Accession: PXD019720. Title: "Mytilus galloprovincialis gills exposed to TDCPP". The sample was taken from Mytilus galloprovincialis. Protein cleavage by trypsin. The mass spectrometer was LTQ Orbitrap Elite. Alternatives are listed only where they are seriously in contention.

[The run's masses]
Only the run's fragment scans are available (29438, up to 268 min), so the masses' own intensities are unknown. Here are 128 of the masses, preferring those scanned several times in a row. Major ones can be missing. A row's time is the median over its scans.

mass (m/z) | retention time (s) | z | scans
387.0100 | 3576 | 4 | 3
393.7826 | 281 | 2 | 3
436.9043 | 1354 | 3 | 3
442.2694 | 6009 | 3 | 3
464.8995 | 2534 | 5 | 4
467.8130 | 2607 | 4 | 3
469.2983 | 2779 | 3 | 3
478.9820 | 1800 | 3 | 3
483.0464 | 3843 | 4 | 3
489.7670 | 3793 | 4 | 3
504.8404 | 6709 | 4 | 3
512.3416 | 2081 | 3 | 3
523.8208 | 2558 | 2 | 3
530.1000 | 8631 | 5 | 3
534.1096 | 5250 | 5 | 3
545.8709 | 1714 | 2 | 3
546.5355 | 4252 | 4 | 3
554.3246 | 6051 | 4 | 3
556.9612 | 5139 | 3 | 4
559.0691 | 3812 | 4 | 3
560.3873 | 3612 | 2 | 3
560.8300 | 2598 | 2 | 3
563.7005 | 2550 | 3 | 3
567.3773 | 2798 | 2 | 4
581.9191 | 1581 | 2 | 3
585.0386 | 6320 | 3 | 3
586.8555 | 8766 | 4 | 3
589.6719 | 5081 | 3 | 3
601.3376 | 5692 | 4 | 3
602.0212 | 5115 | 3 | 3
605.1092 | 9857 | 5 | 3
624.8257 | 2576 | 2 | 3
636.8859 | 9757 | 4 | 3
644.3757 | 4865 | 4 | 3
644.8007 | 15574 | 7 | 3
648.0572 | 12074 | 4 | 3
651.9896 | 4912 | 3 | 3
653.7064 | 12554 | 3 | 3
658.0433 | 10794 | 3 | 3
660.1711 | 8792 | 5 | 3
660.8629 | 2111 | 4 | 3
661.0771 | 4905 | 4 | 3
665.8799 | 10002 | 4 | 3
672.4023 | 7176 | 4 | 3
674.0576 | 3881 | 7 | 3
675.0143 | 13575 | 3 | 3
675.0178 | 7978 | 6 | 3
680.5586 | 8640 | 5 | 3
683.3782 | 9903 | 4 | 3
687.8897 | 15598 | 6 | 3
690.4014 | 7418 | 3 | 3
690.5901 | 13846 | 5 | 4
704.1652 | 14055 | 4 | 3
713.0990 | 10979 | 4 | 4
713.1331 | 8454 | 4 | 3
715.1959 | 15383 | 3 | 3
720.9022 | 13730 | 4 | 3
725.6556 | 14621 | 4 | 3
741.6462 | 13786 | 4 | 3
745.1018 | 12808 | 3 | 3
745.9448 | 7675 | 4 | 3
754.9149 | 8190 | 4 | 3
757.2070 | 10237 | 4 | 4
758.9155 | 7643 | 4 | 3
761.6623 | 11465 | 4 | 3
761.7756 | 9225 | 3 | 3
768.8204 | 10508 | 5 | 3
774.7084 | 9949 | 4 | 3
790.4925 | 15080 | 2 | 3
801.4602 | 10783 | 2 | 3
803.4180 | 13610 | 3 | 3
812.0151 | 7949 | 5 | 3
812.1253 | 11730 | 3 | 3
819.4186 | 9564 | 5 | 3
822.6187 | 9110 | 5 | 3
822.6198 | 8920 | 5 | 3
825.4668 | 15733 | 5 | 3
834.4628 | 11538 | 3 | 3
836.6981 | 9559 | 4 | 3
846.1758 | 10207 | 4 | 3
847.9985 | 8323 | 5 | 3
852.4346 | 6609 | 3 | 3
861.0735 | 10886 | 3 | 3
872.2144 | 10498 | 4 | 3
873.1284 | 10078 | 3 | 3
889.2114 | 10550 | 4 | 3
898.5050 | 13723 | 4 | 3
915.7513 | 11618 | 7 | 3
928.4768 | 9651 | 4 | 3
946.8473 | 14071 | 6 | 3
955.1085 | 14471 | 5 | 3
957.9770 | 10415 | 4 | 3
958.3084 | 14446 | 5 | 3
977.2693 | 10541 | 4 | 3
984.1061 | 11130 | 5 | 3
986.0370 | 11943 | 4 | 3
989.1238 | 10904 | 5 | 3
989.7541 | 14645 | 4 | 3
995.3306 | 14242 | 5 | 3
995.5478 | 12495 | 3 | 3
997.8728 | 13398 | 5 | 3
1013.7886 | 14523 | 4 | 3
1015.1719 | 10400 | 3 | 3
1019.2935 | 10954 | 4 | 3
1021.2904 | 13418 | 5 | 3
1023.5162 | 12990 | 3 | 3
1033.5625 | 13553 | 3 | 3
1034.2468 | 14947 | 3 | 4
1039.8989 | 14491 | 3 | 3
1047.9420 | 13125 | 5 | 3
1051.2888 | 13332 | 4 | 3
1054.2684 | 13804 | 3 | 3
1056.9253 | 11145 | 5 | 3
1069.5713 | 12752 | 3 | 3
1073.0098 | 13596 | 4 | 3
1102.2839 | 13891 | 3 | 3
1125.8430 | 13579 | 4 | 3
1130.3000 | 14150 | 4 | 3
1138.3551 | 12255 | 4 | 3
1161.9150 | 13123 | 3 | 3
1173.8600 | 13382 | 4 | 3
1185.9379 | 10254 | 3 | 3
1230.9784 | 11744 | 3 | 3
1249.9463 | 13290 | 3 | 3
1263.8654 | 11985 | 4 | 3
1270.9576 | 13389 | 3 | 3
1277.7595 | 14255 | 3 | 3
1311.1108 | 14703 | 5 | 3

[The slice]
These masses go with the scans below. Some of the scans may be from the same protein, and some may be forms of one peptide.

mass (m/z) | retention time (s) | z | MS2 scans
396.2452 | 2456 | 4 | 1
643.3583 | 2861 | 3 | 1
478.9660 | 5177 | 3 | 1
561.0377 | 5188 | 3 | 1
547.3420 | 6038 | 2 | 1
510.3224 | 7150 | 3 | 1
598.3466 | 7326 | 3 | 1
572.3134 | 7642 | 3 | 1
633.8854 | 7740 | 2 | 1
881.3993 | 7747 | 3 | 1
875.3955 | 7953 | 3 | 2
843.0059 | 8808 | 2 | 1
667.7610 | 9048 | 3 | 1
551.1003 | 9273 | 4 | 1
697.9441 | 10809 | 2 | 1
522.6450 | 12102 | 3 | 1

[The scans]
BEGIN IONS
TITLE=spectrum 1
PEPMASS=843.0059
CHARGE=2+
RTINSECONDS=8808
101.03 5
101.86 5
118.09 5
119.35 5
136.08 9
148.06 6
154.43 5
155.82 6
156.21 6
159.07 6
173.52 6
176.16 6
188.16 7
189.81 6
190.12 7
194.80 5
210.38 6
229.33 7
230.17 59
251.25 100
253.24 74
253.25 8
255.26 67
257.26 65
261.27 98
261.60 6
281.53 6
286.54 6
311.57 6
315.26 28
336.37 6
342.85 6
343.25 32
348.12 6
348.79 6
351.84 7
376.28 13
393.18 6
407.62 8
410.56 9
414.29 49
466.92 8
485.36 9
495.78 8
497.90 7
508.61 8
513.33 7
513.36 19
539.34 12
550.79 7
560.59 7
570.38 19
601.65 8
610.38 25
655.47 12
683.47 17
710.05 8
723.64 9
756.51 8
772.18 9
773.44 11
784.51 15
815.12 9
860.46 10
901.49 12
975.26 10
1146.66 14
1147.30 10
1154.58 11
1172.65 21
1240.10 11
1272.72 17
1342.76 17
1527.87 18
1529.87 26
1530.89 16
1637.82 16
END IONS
Possible identities:
  [TMT6plex]-LAVGLTQYAYK[TMT6plex] [0.99]
From: Malic enzyme (MGAL_10B065400, A0A8B6DXM7)
Peak identities:
cleaved tag 230.17
b_2+ 414.29
b_1+ 343.25
a_1+ 315.26
y_3+ 610.38
y_8+ 1172.65
b_3+ 513.36
b_4+ 570.38
b_5+ 683.47
y_10+ 1342.76
b_6+ 784.51
y_1+ 376.28
y_5+ 901.49
y_2+ 539.34
a_5+ 655.47
y_4+ 773.44
Imm-Y 136.08
a_3+ 485.36
int. TQY 393.18

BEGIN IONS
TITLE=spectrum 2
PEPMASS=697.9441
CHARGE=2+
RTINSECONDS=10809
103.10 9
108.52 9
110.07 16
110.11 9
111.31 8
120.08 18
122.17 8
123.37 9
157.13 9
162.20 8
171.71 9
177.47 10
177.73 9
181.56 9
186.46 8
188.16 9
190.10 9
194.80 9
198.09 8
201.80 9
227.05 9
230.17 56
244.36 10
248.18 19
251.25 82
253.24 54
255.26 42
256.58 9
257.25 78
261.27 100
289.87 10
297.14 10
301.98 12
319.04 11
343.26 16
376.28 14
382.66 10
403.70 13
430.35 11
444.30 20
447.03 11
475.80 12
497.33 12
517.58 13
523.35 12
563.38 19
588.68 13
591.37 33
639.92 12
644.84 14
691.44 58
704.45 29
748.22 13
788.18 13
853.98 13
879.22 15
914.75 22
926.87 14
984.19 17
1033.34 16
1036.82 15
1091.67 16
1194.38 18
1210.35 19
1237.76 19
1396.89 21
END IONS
Possible identities:
  [TMT6plex]-LTFLPAFK[TMT6plex] [0.95]
From: Beta-glucosidase (MGAL_10B089932, A0A8B6CQH5)
Peak identities:
y_4+ 691.44
cleaved tag 230.17
b_3+ 591.37
b_4+ 704.45
b_2+ 444.30
a_3+ 563.38
Imm-F 120.08
b_1+ 343.26
y_1+ 376.28
y_2+ 523.35

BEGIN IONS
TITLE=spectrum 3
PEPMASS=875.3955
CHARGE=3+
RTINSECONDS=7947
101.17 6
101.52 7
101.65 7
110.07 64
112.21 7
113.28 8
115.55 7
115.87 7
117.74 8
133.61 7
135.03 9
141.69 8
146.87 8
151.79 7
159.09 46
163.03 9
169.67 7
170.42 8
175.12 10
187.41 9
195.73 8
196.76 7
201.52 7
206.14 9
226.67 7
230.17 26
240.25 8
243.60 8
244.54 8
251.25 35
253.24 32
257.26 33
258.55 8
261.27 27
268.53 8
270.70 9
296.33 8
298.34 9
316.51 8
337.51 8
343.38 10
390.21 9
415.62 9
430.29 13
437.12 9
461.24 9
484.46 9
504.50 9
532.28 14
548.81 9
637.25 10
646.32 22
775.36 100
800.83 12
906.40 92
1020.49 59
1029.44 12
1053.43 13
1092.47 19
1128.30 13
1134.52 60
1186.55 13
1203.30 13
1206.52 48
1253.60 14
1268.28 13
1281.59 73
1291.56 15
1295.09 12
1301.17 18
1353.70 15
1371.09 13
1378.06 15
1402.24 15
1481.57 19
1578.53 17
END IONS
Possible identities:
  [TMT6plex]-AC[Carbamidomethyl]ANEMWNHFNSVNNS[Dehydrated]FNTR [0.45]
  [TMT6plex]-AC[Carbamidomethyl]ANEMWNHFNS[Dehydrated]VNNSFNTR [0.40]
  other [0.15]
The fragments leave the site open.
From: Tektin (MGAL_10B037938, A0A8B6HQ37)
Peak identities, assuming the first:
b_5+ 775.36
b_6+ 906.40
y_11+ 1281.59
Imm-H 110.07
y_10+ 1134.52
y_9+ 1020.49
b_8+ 1206.52
Imm-W 159.09
cleaved tag 230.17
b_4+ 646.32
b_7+ 1092.47
b_3+ 532.28
y_1+ 175.12
b_2+ 461.24
y_3+ 390.21

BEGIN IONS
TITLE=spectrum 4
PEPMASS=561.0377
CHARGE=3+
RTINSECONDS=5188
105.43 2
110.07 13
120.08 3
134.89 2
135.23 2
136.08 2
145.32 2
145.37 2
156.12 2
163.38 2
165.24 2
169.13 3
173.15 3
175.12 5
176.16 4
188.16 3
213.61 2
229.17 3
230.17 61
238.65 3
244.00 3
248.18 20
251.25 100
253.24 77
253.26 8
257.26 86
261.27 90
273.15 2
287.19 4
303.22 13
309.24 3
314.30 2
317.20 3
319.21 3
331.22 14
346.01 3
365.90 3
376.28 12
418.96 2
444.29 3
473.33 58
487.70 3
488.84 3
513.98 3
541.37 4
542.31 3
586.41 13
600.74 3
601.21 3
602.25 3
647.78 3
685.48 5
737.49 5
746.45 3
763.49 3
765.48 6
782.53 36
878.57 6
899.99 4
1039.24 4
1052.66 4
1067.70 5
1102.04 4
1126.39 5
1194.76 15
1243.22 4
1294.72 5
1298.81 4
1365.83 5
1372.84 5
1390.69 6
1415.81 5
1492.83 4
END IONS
Possible identities:
  [TMT6plex]-TPNK[TMT6plex]PVLPK[TMT6plex] [0.99]
From: DNA-repair protein XRCC4 (MGAL_10B091545, A0A8B6EY82)
Peak identities:
cleaved tag 230.17
y_2+ 473.33
y_5+ 782.53
b_1+ 331.22
a_1+ 303.22
y_3+ 586.41
y_1+ 376.28
y_4+ 685.48
b_3+ 542.31

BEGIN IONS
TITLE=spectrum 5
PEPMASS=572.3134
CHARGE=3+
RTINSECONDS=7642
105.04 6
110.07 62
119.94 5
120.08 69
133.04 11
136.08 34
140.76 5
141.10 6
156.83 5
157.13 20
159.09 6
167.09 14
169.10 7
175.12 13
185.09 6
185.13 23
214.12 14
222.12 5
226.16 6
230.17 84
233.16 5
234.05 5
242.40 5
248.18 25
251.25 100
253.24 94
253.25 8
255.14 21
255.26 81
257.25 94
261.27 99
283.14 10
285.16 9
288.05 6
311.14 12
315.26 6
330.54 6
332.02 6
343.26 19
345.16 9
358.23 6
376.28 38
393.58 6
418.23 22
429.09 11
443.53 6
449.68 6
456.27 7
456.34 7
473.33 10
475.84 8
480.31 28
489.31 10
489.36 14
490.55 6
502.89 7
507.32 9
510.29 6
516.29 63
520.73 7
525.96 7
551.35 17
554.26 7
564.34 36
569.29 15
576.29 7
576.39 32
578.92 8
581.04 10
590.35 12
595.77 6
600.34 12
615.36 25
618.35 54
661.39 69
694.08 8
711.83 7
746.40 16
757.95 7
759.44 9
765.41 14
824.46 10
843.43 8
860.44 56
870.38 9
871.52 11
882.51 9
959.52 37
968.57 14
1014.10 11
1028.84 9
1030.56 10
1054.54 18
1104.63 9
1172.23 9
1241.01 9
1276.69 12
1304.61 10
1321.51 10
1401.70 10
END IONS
Possible identities:
  [TMT6plex]-GMVTFTTSPGMK[TMT6plex] [0.99]
From: Uncharacterized protein (MGAL_10B032120, A0A8B6CYA5)
Peak identities:
cleaved tag 230.17
Imm-F 120.08
y_4+ 661.39
b_4+ 618.35
y_1+ 376.28
y_3+ 564.34
b_2+ 418.23
b_8+ 1054.54
b_5+ 765.41
b_4-H2O+ 600.34
a_4+ 590.35
a_3+ 489.31
y_2+ 507.32

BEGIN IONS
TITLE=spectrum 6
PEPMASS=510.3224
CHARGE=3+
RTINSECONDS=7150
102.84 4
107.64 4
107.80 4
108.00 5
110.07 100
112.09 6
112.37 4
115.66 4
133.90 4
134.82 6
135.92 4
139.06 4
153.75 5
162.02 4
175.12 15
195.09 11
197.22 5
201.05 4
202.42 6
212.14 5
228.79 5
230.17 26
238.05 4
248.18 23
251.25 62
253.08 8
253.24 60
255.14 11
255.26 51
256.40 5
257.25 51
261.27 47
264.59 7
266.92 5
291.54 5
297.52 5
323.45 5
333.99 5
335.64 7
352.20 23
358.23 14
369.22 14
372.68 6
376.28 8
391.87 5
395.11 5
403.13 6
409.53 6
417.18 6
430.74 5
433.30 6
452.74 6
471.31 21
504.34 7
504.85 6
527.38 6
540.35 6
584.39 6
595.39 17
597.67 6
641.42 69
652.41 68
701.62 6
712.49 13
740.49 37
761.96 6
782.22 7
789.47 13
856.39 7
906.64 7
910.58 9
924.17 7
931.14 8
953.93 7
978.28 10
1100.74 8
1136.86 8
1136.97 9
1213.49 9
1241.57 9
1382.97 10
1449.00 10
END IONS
Possible identities:
  [TMT6plex]-QILGVHGLLPPR [0.99]
From: Malic enzyme (MGAL_10B065400, A0A8B6DXM7)
Peak identities:
Imm-H 110.07
b_4+ 641.42
y_6+ 652.41
b_5+ 740.49
cleaved tag 230.17
y_3-NH3+ 352.20
b_2+ 471.31
y_5+ 595.39
y_1+ 175.12
b_1+ 358.23
y_3+ 369.22
a_5+ 712.49
y_7+ 789.47
y_2-NH3+ 255.14
b_3+ 584.39
Imm-R-NH3 112.09

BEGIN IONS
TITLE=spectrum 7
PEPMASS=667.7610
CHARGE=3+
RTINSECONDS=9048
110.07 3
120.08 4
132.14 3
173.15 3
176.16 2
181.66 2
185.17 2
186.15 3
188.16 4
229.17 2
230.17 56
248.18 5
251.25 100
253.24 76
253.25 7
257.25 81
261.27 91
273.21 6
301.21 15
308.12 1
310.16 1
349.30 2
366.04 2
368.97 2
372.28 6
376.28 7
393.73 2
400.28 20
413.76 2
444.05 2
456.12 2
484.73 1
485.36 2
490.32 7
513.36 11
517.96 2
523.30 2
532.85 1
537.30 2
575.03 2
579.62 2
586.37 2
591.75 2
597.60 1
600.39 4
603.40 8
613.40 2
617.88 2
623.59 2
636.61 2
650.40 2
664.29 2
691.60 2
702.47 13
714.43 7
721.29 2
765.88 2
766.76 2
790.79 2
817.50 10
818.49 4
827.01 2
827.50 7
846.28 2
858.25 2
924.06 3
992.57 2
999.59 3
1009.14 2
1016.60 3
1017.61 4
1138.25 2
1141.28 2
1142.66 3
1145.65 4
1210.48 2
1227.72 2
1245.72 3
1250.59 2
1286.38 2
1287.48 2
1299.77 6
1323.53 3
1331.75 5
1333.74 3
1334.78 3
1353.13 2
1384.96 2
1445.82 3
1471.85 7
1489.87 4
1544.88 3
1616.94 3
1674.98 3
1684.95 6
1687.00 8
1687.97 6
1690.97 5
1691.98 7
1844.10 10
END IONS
Possible identities:
  [TMT6plex]-AVISNLK[TMT6plex]DVLNK[TMT6plex] [0.99]
From: F-actin-capping protein subunit beta (MGAL_10B051770, A0A8B6EAL5)
Peak identities:
cleaved tag 230.17
b_2+ 400.28
b_1+ 301.21
y_4+ 702.47
b_3+ 513.36
y_5+ 817.50
y_3+ 603.40
y_1+ 376.28
y_2+ 490.32
b_5+ 714.43
a_1+ 273.21
a_2+ 372.28
b_4+ 600.39
a_3+ 485.36
b_8++ 650.40
y_3-NH3+ 586.37

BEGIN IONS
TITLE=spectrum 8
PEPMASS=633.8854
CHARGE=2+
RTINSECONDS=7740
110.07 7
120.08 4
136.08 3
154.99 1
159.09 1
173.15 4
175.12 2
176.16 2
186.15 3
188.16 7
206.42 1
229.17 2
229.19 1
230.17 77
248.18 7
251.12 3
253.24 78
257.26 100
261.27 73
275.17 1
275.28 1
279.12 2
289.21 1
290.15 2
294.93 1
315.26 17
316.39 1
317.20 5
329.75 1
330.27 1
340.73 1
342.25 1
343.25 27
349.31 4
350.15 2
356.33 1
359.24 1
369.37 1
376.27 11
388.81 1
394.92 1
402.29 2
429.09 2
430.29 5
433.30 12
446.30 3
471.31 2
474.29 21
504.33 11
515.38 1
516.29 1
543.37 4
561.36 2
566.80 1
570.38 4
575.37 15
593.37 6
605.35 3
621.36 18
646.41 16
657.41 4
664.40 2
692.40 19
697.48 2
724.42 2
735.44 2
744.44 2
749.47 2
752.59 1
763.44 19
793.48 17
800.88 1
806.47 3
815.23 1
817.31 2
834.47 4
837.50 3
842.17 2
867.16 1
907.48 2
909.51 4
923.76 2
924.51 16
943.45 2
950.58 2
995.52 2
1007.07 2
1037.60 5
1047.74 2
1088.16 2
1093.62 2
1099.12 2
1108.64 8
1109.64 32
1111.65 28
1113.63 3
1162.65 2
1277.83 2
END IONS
Possible identities:
  [TMT6plex]-LMFAAAGK[TMT6plex] [0.99]
From: Prostaglandin-H2 D-isomerase / glutathione transferase (MGAL_10B038713, A0A8B6HD59)
Peak identities:
cleaved tag 230.17
b_1+ 343.25
b_2+ 474.29
b_4+ 692.40
b_5+ 763.44
b_3+ 621.36
a_1+ 315.26
y_6+ 793.48
y_7+ 924.51
y_5+ 646.41
y_4+ 575.37
y_2+ 433.30
y_3+ 504.33
y_1+ 376.27
a_3+ 593.37
b_6+ 834.47
Imm-F 120.08
a_2+ 446.30
a_6+ 806.47
a_4+ 664.40
int. MFA 350.15
a_5+ 735.44
int. FAA 290.15
y_1-NH3+ 359.24

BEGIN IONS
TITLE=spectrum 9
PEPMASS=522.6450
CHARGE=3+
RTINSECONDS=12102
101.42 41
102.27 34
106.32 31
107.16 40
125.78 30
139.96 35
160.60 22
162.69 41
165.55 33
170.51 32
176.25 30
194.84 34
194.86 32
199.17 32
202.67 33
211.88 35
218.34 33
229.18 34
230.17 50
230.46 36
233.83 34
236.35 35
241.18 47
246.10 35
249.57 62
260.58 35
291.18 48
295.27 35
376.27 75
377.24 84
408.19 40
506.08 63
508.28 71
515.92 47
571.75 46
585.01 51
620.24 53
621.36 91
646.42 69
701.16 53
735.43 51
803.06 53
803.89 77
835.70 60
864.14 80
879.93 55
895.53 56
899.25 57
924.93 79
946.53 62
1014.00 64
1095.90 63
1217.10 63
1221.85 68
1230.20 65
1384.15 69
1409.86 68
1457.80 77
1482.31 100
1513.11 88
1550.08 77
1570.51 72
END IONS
Possible identities:
  [TMT6plex]-FMILPDMLK[TMT6plex] [0.90]
From: Small nuclear ribonucleoprotein Sm D3 (MGAL_10B063693, A0A8B6HEZ7)
Peak identities:
b_3+ 621.36
b_1+ 377.24
y_1+ 376.27
b_2+ 508.28
b_6+ 946.53
y_4+ 735.43
cleaved tag 230.17

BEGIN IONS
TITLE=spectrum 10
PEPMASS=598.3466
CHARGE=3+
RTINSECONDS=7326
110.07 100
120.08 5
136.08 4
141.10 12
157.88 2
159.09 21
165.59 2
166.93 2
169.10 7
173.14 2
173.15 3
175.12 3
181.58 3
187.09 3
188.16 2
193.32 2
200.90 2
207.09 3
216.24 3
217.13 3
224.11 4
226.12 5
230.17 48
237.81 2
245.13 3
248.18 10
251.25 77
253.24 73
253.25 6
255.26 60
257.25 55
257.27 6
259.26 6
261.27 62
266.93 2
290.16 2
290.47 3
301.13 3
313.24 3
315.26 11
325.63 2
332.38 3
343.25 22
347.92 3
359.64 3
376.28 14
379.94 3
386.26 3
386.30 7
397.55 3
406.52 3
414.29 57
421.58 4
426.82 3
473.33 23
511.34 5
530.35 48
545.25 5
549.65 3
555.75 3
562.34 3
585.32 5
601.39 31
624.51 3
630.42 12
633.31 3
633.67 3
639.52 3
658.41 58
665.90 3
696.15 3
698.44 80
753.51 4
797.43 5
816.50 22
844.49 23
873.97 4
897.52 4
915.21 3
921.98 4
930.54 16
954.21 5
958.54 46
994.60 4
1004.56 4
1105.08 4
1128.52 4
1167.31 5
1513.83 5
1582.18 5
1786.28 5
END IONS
Possible identities:
  [TMT6plex]-LAPFWNHPAGPK[TMT6plex] [0.99]
From: Mitochondrial pyruvate carrier (MGAL_10B087228, A0A8B6C3D2)
Peak identities:
Imm-H 110.07
y_5+ 698.44
b_4+ 658.41
b_2+ 414.29
y_3+ 530.35
cleaved tag 230.17
b_6+ 958.54
y_4+ 601.39
y_2+ 473.33
b_5+ 844.49
a_5+ 816.50
b_1+ 343.25
Imm-W 159.09
a_6+ 930.54
y_1+ 376.28
a_4+ 630.42
int. AP-CO 141.10
a_1+ 315.26
int. AP 169.10
a_2+ 386.30
Imm-F 120.08
b_3+ 511.34
int. PAG 226.12
int. PFWN 545.25
int. PF 245.13
int. PF-CO 217.13
int. WN 301.13

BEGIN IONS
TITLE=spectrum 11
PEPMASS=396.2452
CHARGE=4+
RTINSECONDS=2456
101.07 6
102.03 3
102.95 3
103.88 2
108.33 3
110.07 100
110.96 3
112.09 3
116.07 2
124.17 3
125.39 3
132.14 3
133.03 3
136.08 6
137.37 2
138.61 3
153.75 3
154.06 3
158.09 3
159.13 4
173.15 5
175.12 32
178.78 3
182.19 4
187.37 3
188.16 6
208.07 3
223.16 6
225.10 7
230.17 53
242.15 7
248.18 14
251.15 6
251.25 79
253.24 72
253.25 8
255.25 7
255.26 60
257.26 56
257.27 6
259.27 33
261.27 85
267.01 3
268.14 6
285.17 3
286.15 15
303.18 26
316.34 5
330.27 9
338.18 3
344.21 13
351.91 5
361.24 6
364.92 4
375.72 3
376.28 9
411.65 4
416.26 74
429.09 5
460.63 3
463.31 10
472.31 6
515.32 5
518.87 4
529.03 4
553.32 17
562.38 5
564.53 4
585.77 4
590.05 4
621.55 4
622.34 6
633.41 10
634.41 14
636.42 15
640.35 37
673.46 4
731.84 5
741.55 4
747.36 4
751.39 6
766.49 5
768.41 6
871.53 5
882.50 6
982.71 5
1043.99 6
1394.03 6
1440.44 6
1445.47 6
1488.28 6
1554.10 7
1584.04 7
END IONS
Possible identities:
  [TMT6plex]-NK[TMT6plex]LQSHLQR [0.99]
From: Tektin (MGAL_10B037938, A0A8B6HQ37)
Peak identities:
Imm-H 110.07
y_3+ 416.26
cleaved tag 230.17
y_5+ 640.35
y_1+ 175.12
y_2+ 303.18
y_4+ 553.32
y_2-NH3+ 286.15
b_1+ 344.21
y_5-H2O+ 622.34
y_6+ 768.41
y_6-NH3+ 751.39
Imm-Q 101.07
b_5++ 515.32
y_2-H2O+ 285.17
int. SHL 338.18
y_1-NH3+ 158.09
Imm-R-NH3 112.09

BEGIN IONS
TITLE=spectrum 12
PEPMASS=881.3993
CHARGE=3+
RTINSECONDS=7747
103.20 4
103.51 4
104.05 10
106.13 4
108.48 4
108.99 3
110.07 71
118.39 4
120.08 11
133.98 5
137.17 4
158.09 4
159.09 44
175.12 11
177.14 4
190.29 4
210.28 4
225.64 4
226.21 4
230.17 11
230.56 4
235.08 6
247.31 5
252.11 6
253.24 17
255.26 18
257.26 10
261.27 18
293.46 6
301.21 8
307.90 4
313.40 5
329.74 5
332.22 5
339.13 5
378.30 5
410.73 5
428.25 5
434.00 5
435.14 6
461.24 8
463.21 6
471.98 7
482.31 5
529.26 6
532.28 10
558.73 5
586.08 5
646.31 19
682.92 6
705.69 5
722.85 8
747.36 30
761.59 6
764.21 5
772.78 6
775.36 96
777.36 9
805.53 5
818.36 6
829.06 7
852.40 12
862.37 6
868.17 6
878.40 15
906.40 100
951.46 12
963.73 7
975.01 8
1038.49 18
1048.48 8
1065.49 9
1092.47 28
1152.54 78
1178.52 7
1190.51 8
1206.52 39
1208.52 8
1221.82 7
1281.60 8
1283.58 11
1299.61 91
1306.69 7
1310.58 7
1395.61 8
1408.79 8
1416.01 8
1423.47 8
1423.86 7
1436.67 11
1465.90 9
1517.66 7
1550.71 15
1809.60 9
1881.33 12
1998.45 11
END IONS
Possible identities:
  [TMT6plex]-AC[Carbamidomethyl]ANEMWNHFNSVNNSFNTR [0.99]
From: Tektin (MGAL_10B037938, A0A8B6HQ37)
Peak identities:
b_6+ 906.40
b_5+ 775.36
y_11+ 1299.61
y_10+ 1152.54
Imm-H 110.07
Imm-W 159.09
b_8+ 1206.52
a_5+ 747.36
b_7+ 1092.47
b_4+ 646.31
y_9+ 1038.49
a_6+ 878.40
y_13+ 1550.71
y_7+ 852.40
y_8+ 951.46
Imm-F 120.08
y_1+ 175.12
cleaved tag 230.17
y_12+ 1436.67
b_3+ 532.28
Imm-M 104.05
b_2+ 461.24
y_11-H2O+ 1281.60
b_1+ 301.21
a_8+ 1178.52
int. NH 252.11
y_1-NH3+ 158.09

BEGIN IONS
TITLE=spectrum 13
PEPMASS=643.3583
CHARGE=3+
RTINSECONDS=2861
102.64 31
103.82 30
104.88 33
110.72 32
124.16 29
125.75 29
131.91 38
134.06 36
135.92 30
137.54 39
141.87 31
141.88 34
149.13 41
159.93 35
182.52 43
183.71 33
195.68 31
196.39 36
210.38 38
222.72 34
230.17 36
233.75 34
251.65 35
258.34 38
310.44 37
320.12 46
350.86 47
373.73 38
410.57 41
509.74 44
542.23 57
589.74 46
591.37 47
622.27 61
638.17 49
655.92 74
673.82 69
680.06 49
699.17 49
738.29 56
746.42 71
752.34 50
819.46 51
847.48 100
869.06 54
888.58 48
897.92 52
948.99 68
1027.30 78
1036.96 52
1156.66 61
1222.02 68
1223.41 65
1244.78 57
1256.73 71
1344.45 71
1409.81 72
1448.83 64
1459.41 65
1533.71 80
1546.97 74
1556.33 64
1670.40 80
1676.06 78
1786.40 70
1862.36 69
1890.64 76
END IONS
Possible identities:
  [TMT6plex]-LSTSQTPHQQTNK[TMT6plex] [0.90]
From: carnitine O-palmitoyltransferase (MGAL_10B002135, A0A8B6HC72)
Peak identities:
b_6+ 847.48
b_5+ 746.42
y_3+ 591.37
cleaved tag 230.17

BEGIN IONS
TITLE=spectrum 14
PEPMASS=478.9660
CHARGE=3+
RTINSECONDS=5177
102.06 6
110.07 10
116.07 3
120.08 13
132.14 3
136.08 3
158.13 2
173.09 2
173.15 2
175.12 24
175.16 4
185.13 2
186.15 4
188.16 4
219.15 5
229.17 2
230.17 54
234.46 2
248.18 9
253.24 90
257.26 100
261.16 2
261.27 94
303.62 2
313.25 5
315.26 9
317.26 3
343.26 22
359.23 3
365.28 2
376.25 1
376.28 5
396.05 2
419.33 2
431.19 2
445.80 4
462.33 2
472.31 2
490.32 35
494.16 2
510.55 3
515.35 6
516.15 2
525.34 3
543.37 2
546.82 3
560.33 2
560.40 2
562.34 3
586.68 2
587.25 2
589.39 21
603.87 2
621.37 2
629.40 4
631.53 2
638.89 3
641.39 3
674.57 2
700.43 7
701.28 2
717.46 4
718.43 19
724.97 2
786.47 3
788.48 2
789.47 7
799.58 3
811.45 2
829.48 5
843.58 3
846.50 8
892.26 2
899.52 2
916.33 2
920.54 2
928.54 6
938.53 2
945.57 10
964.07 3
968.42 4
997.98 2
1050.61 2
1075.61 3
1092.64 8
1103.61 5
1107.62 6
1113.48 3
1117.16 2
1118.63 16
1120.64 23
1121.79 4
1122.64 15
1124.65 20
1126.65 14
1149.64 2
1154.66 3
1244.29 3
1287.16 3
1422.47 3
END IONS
Possible identities:
  [TMT6plex]-LFVEANK[TMT6plex]R [0.99]
From: Uncharacterized protein (MGAL_10B032120, A0A8B6CYA5)
Peak identities:
cleaved tag 230.17
b_2+ 490.32
y_1+ 175.12
b_1+ 343.26
b_3+ 589.39
b_4+ 718.43
Imm-F 120.08
y_6+ 945.57
a_1+ 315.26
y_7+ 1092.64
y_5+ 846.50
b_5+ 789.47
y_2-NH3+ 515.35
y_6-NH3+ 928.54
Imm-E 102.06
y_5-NH3+ 829.48
y_3-NH3+ 629.40
y_4+ 717.46
y_7++ 546.82
y_4++ 359.23
y_7-NH3+ 1075.61
b_2-H2O+ 472.31
a_2+ 462.33

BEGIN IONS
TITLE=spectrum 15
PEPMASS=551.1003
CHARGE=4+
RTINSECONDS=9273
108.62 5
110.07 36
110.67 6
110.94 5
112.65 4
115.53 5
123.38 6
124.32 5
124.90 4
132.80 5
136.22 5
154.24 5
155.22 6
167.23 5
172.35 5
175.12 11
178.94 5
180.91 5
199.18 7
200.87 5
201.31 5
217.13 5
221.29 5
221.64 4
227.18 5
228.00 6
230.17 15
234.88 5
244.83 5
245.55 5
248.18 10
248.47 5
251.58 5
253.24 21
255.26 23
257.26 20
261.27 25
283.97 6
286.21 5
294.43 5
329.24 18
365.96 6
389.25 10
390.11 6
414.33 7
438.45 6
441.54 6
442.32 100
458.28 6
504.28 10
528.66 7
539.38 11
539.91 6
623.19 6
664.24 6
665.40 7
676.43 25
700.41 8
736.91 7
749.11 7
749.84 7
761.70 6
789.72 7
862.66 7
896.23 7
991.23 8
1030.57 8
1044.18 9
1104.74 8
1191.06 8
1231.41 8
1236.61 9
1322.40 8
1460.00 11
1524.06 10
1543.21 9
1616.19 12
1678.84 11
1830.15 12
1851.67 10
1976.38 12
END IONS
Possible identities:
  [TMT6plex]-VIPHILLPIK[TMT6plex]DDITR [0.80]
  other [0.20]
From: Uncharacterized protein (MGAL_10B030189, A0A8B6GPG5), if the peptide is right
Peak identities:
b_2+ 442.32
Imm-H 110.07
b_4+ 676.43
b_1+ 329.24
cleaved tag 230.17
y_1+ 175.12
b_3+ 539.38
y_3+ 389.25
y_4+ 504.28
a_2+ 414.33

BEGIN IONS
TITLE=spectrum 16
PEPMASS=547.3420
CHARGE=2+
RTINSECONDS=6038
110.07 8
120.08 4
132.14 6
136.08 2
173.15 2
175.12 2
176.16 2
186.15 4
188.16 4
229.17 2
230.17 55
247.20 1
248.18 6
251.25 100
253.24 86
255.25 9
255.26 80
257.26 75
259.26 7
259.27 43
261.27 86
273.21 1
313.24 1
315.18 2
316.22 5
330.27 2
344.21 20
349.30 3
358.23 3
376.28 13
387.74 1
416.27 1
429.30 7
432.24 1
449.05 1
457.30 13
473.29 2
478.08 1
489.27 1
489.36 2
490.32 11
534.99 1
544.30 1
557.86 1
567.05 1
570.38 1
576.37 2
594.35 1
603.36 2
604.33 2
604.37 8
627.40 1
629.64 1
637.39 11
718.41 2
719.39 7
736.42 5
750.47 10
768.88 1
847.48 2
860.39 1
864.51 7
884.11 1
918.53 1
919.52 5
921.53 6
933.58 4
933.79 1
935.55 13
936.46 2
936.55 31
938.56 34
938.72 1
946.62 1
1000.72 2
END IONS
Possible identities: unassigned

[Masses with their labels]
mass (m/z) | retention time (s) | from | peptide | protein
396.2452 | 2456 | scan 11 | [TMT6plex]-NK[TMT6plex]LQSHLQR | Tektin (A0A8B6HQ37)
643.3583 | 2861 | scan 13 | [TMT6plex]-LSTSQTPHQQTNK[TMT6plex] | carnitine O-palmitoyltransferase (A0A8B6HC72)
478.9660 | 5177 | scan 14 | [TMT6plex]-LFVEANK[TMT6plex]R | Uncharacterized protein (A0A8B6CYA5)
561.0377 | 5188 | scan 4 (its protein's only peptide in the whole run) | [TMT6plex]-TPNK[TMT6plex]PVLPK[TMT6plex] | DNA-repair protein XRCC4 (A0A8B6EY82) (rests on one peptide)
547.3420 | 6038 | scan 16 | no label | -
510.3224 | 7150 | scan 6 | [TMT6plex]-QILGVHGLLPPR | Malic enzyme (A0A8B6DXM7)
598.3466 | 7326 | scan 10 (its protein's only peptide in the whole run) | [TMT6plex]-LAPFWNHPAGPK[TMT6plex] | Mitochondrial pyruvate carrier (A0A8B6C3D2) (rests on one peptide)
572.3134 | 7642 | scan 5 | [TMT6plex]-GMVTFTTSPGMK[TMT6plex] | Uncharacterized protein (A0A8B6CYA5)
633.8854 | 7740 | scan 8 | [TMT6plex]-LMFAAAGK[TMT6plex] | Prostaglandin-H2 D-isomerase / glutathione transferase (A0A8B6HD59)
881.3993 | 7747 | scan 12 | [TMT6plex]-AC[Carbamidomethyl]ANEMWNHFNSVNNSFNTR | Tektin (A0A8B6HQ37)
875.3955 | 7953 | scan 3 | [TMT6plex]-AC[Carbamidomethyl]ANEMWNHFNSVNNS[Dehydrated]FNTR (site uncertain) | Tektin (A0A8B6HQ37)
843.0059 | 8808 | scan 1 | [TMT6plex]-LAVGLTQYAYK[TMT6plex] | Malic enzyme (A0A8B6DXM7)
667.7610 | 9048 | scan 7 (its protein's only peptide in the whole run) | [TMT6plex]-AVISNLK[TMT6plex]DVLNK[TMT6plex] | F-actin-capping protein subunit beta (A0A8B6EAL5) (rests on one peptide)
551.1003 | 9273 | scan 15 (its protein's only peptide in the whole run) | [TMT6plex]-VIPHILLPIK[TMT6plex]DDITR (uncertain) | Uncharacterized protein (A0A8B6GPG5), if the peptide is right (rests on one peptide)
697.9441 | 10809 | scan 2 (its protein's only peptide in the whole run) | [TMT6plex]-LTFLPAFK[TMT6plex] | Beta-glucosidase (A0A8B6CQH5) (rests on one peptide)
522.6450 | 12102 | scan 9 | [TMT6plex]-FMILPDMLK[TMT6plex] | Small nuclear ribonucleoprotein Sm D3 (A0A8B6HEZ7)

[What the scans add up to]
- Scans 1 and 6: 2 peptides of Malic enzyme (MGAL_10B065400, A0A8B6DXM7). These scans cover residues 82-93 and 560-570 of its 614 residues.
- Scans 3, 11 and 12: 2 peptides of Tektin (MGAL_10B037938, A0A8B6HQ37). These scans cover residues 325-344 and 353-361 of its 489 residues.
- Scans 5 and 14: 2 peptides of Uncharacterized protein (MGAL_10B032120, A0A8B6CYA5). These scans cover residues 487-506 of its 856 residues.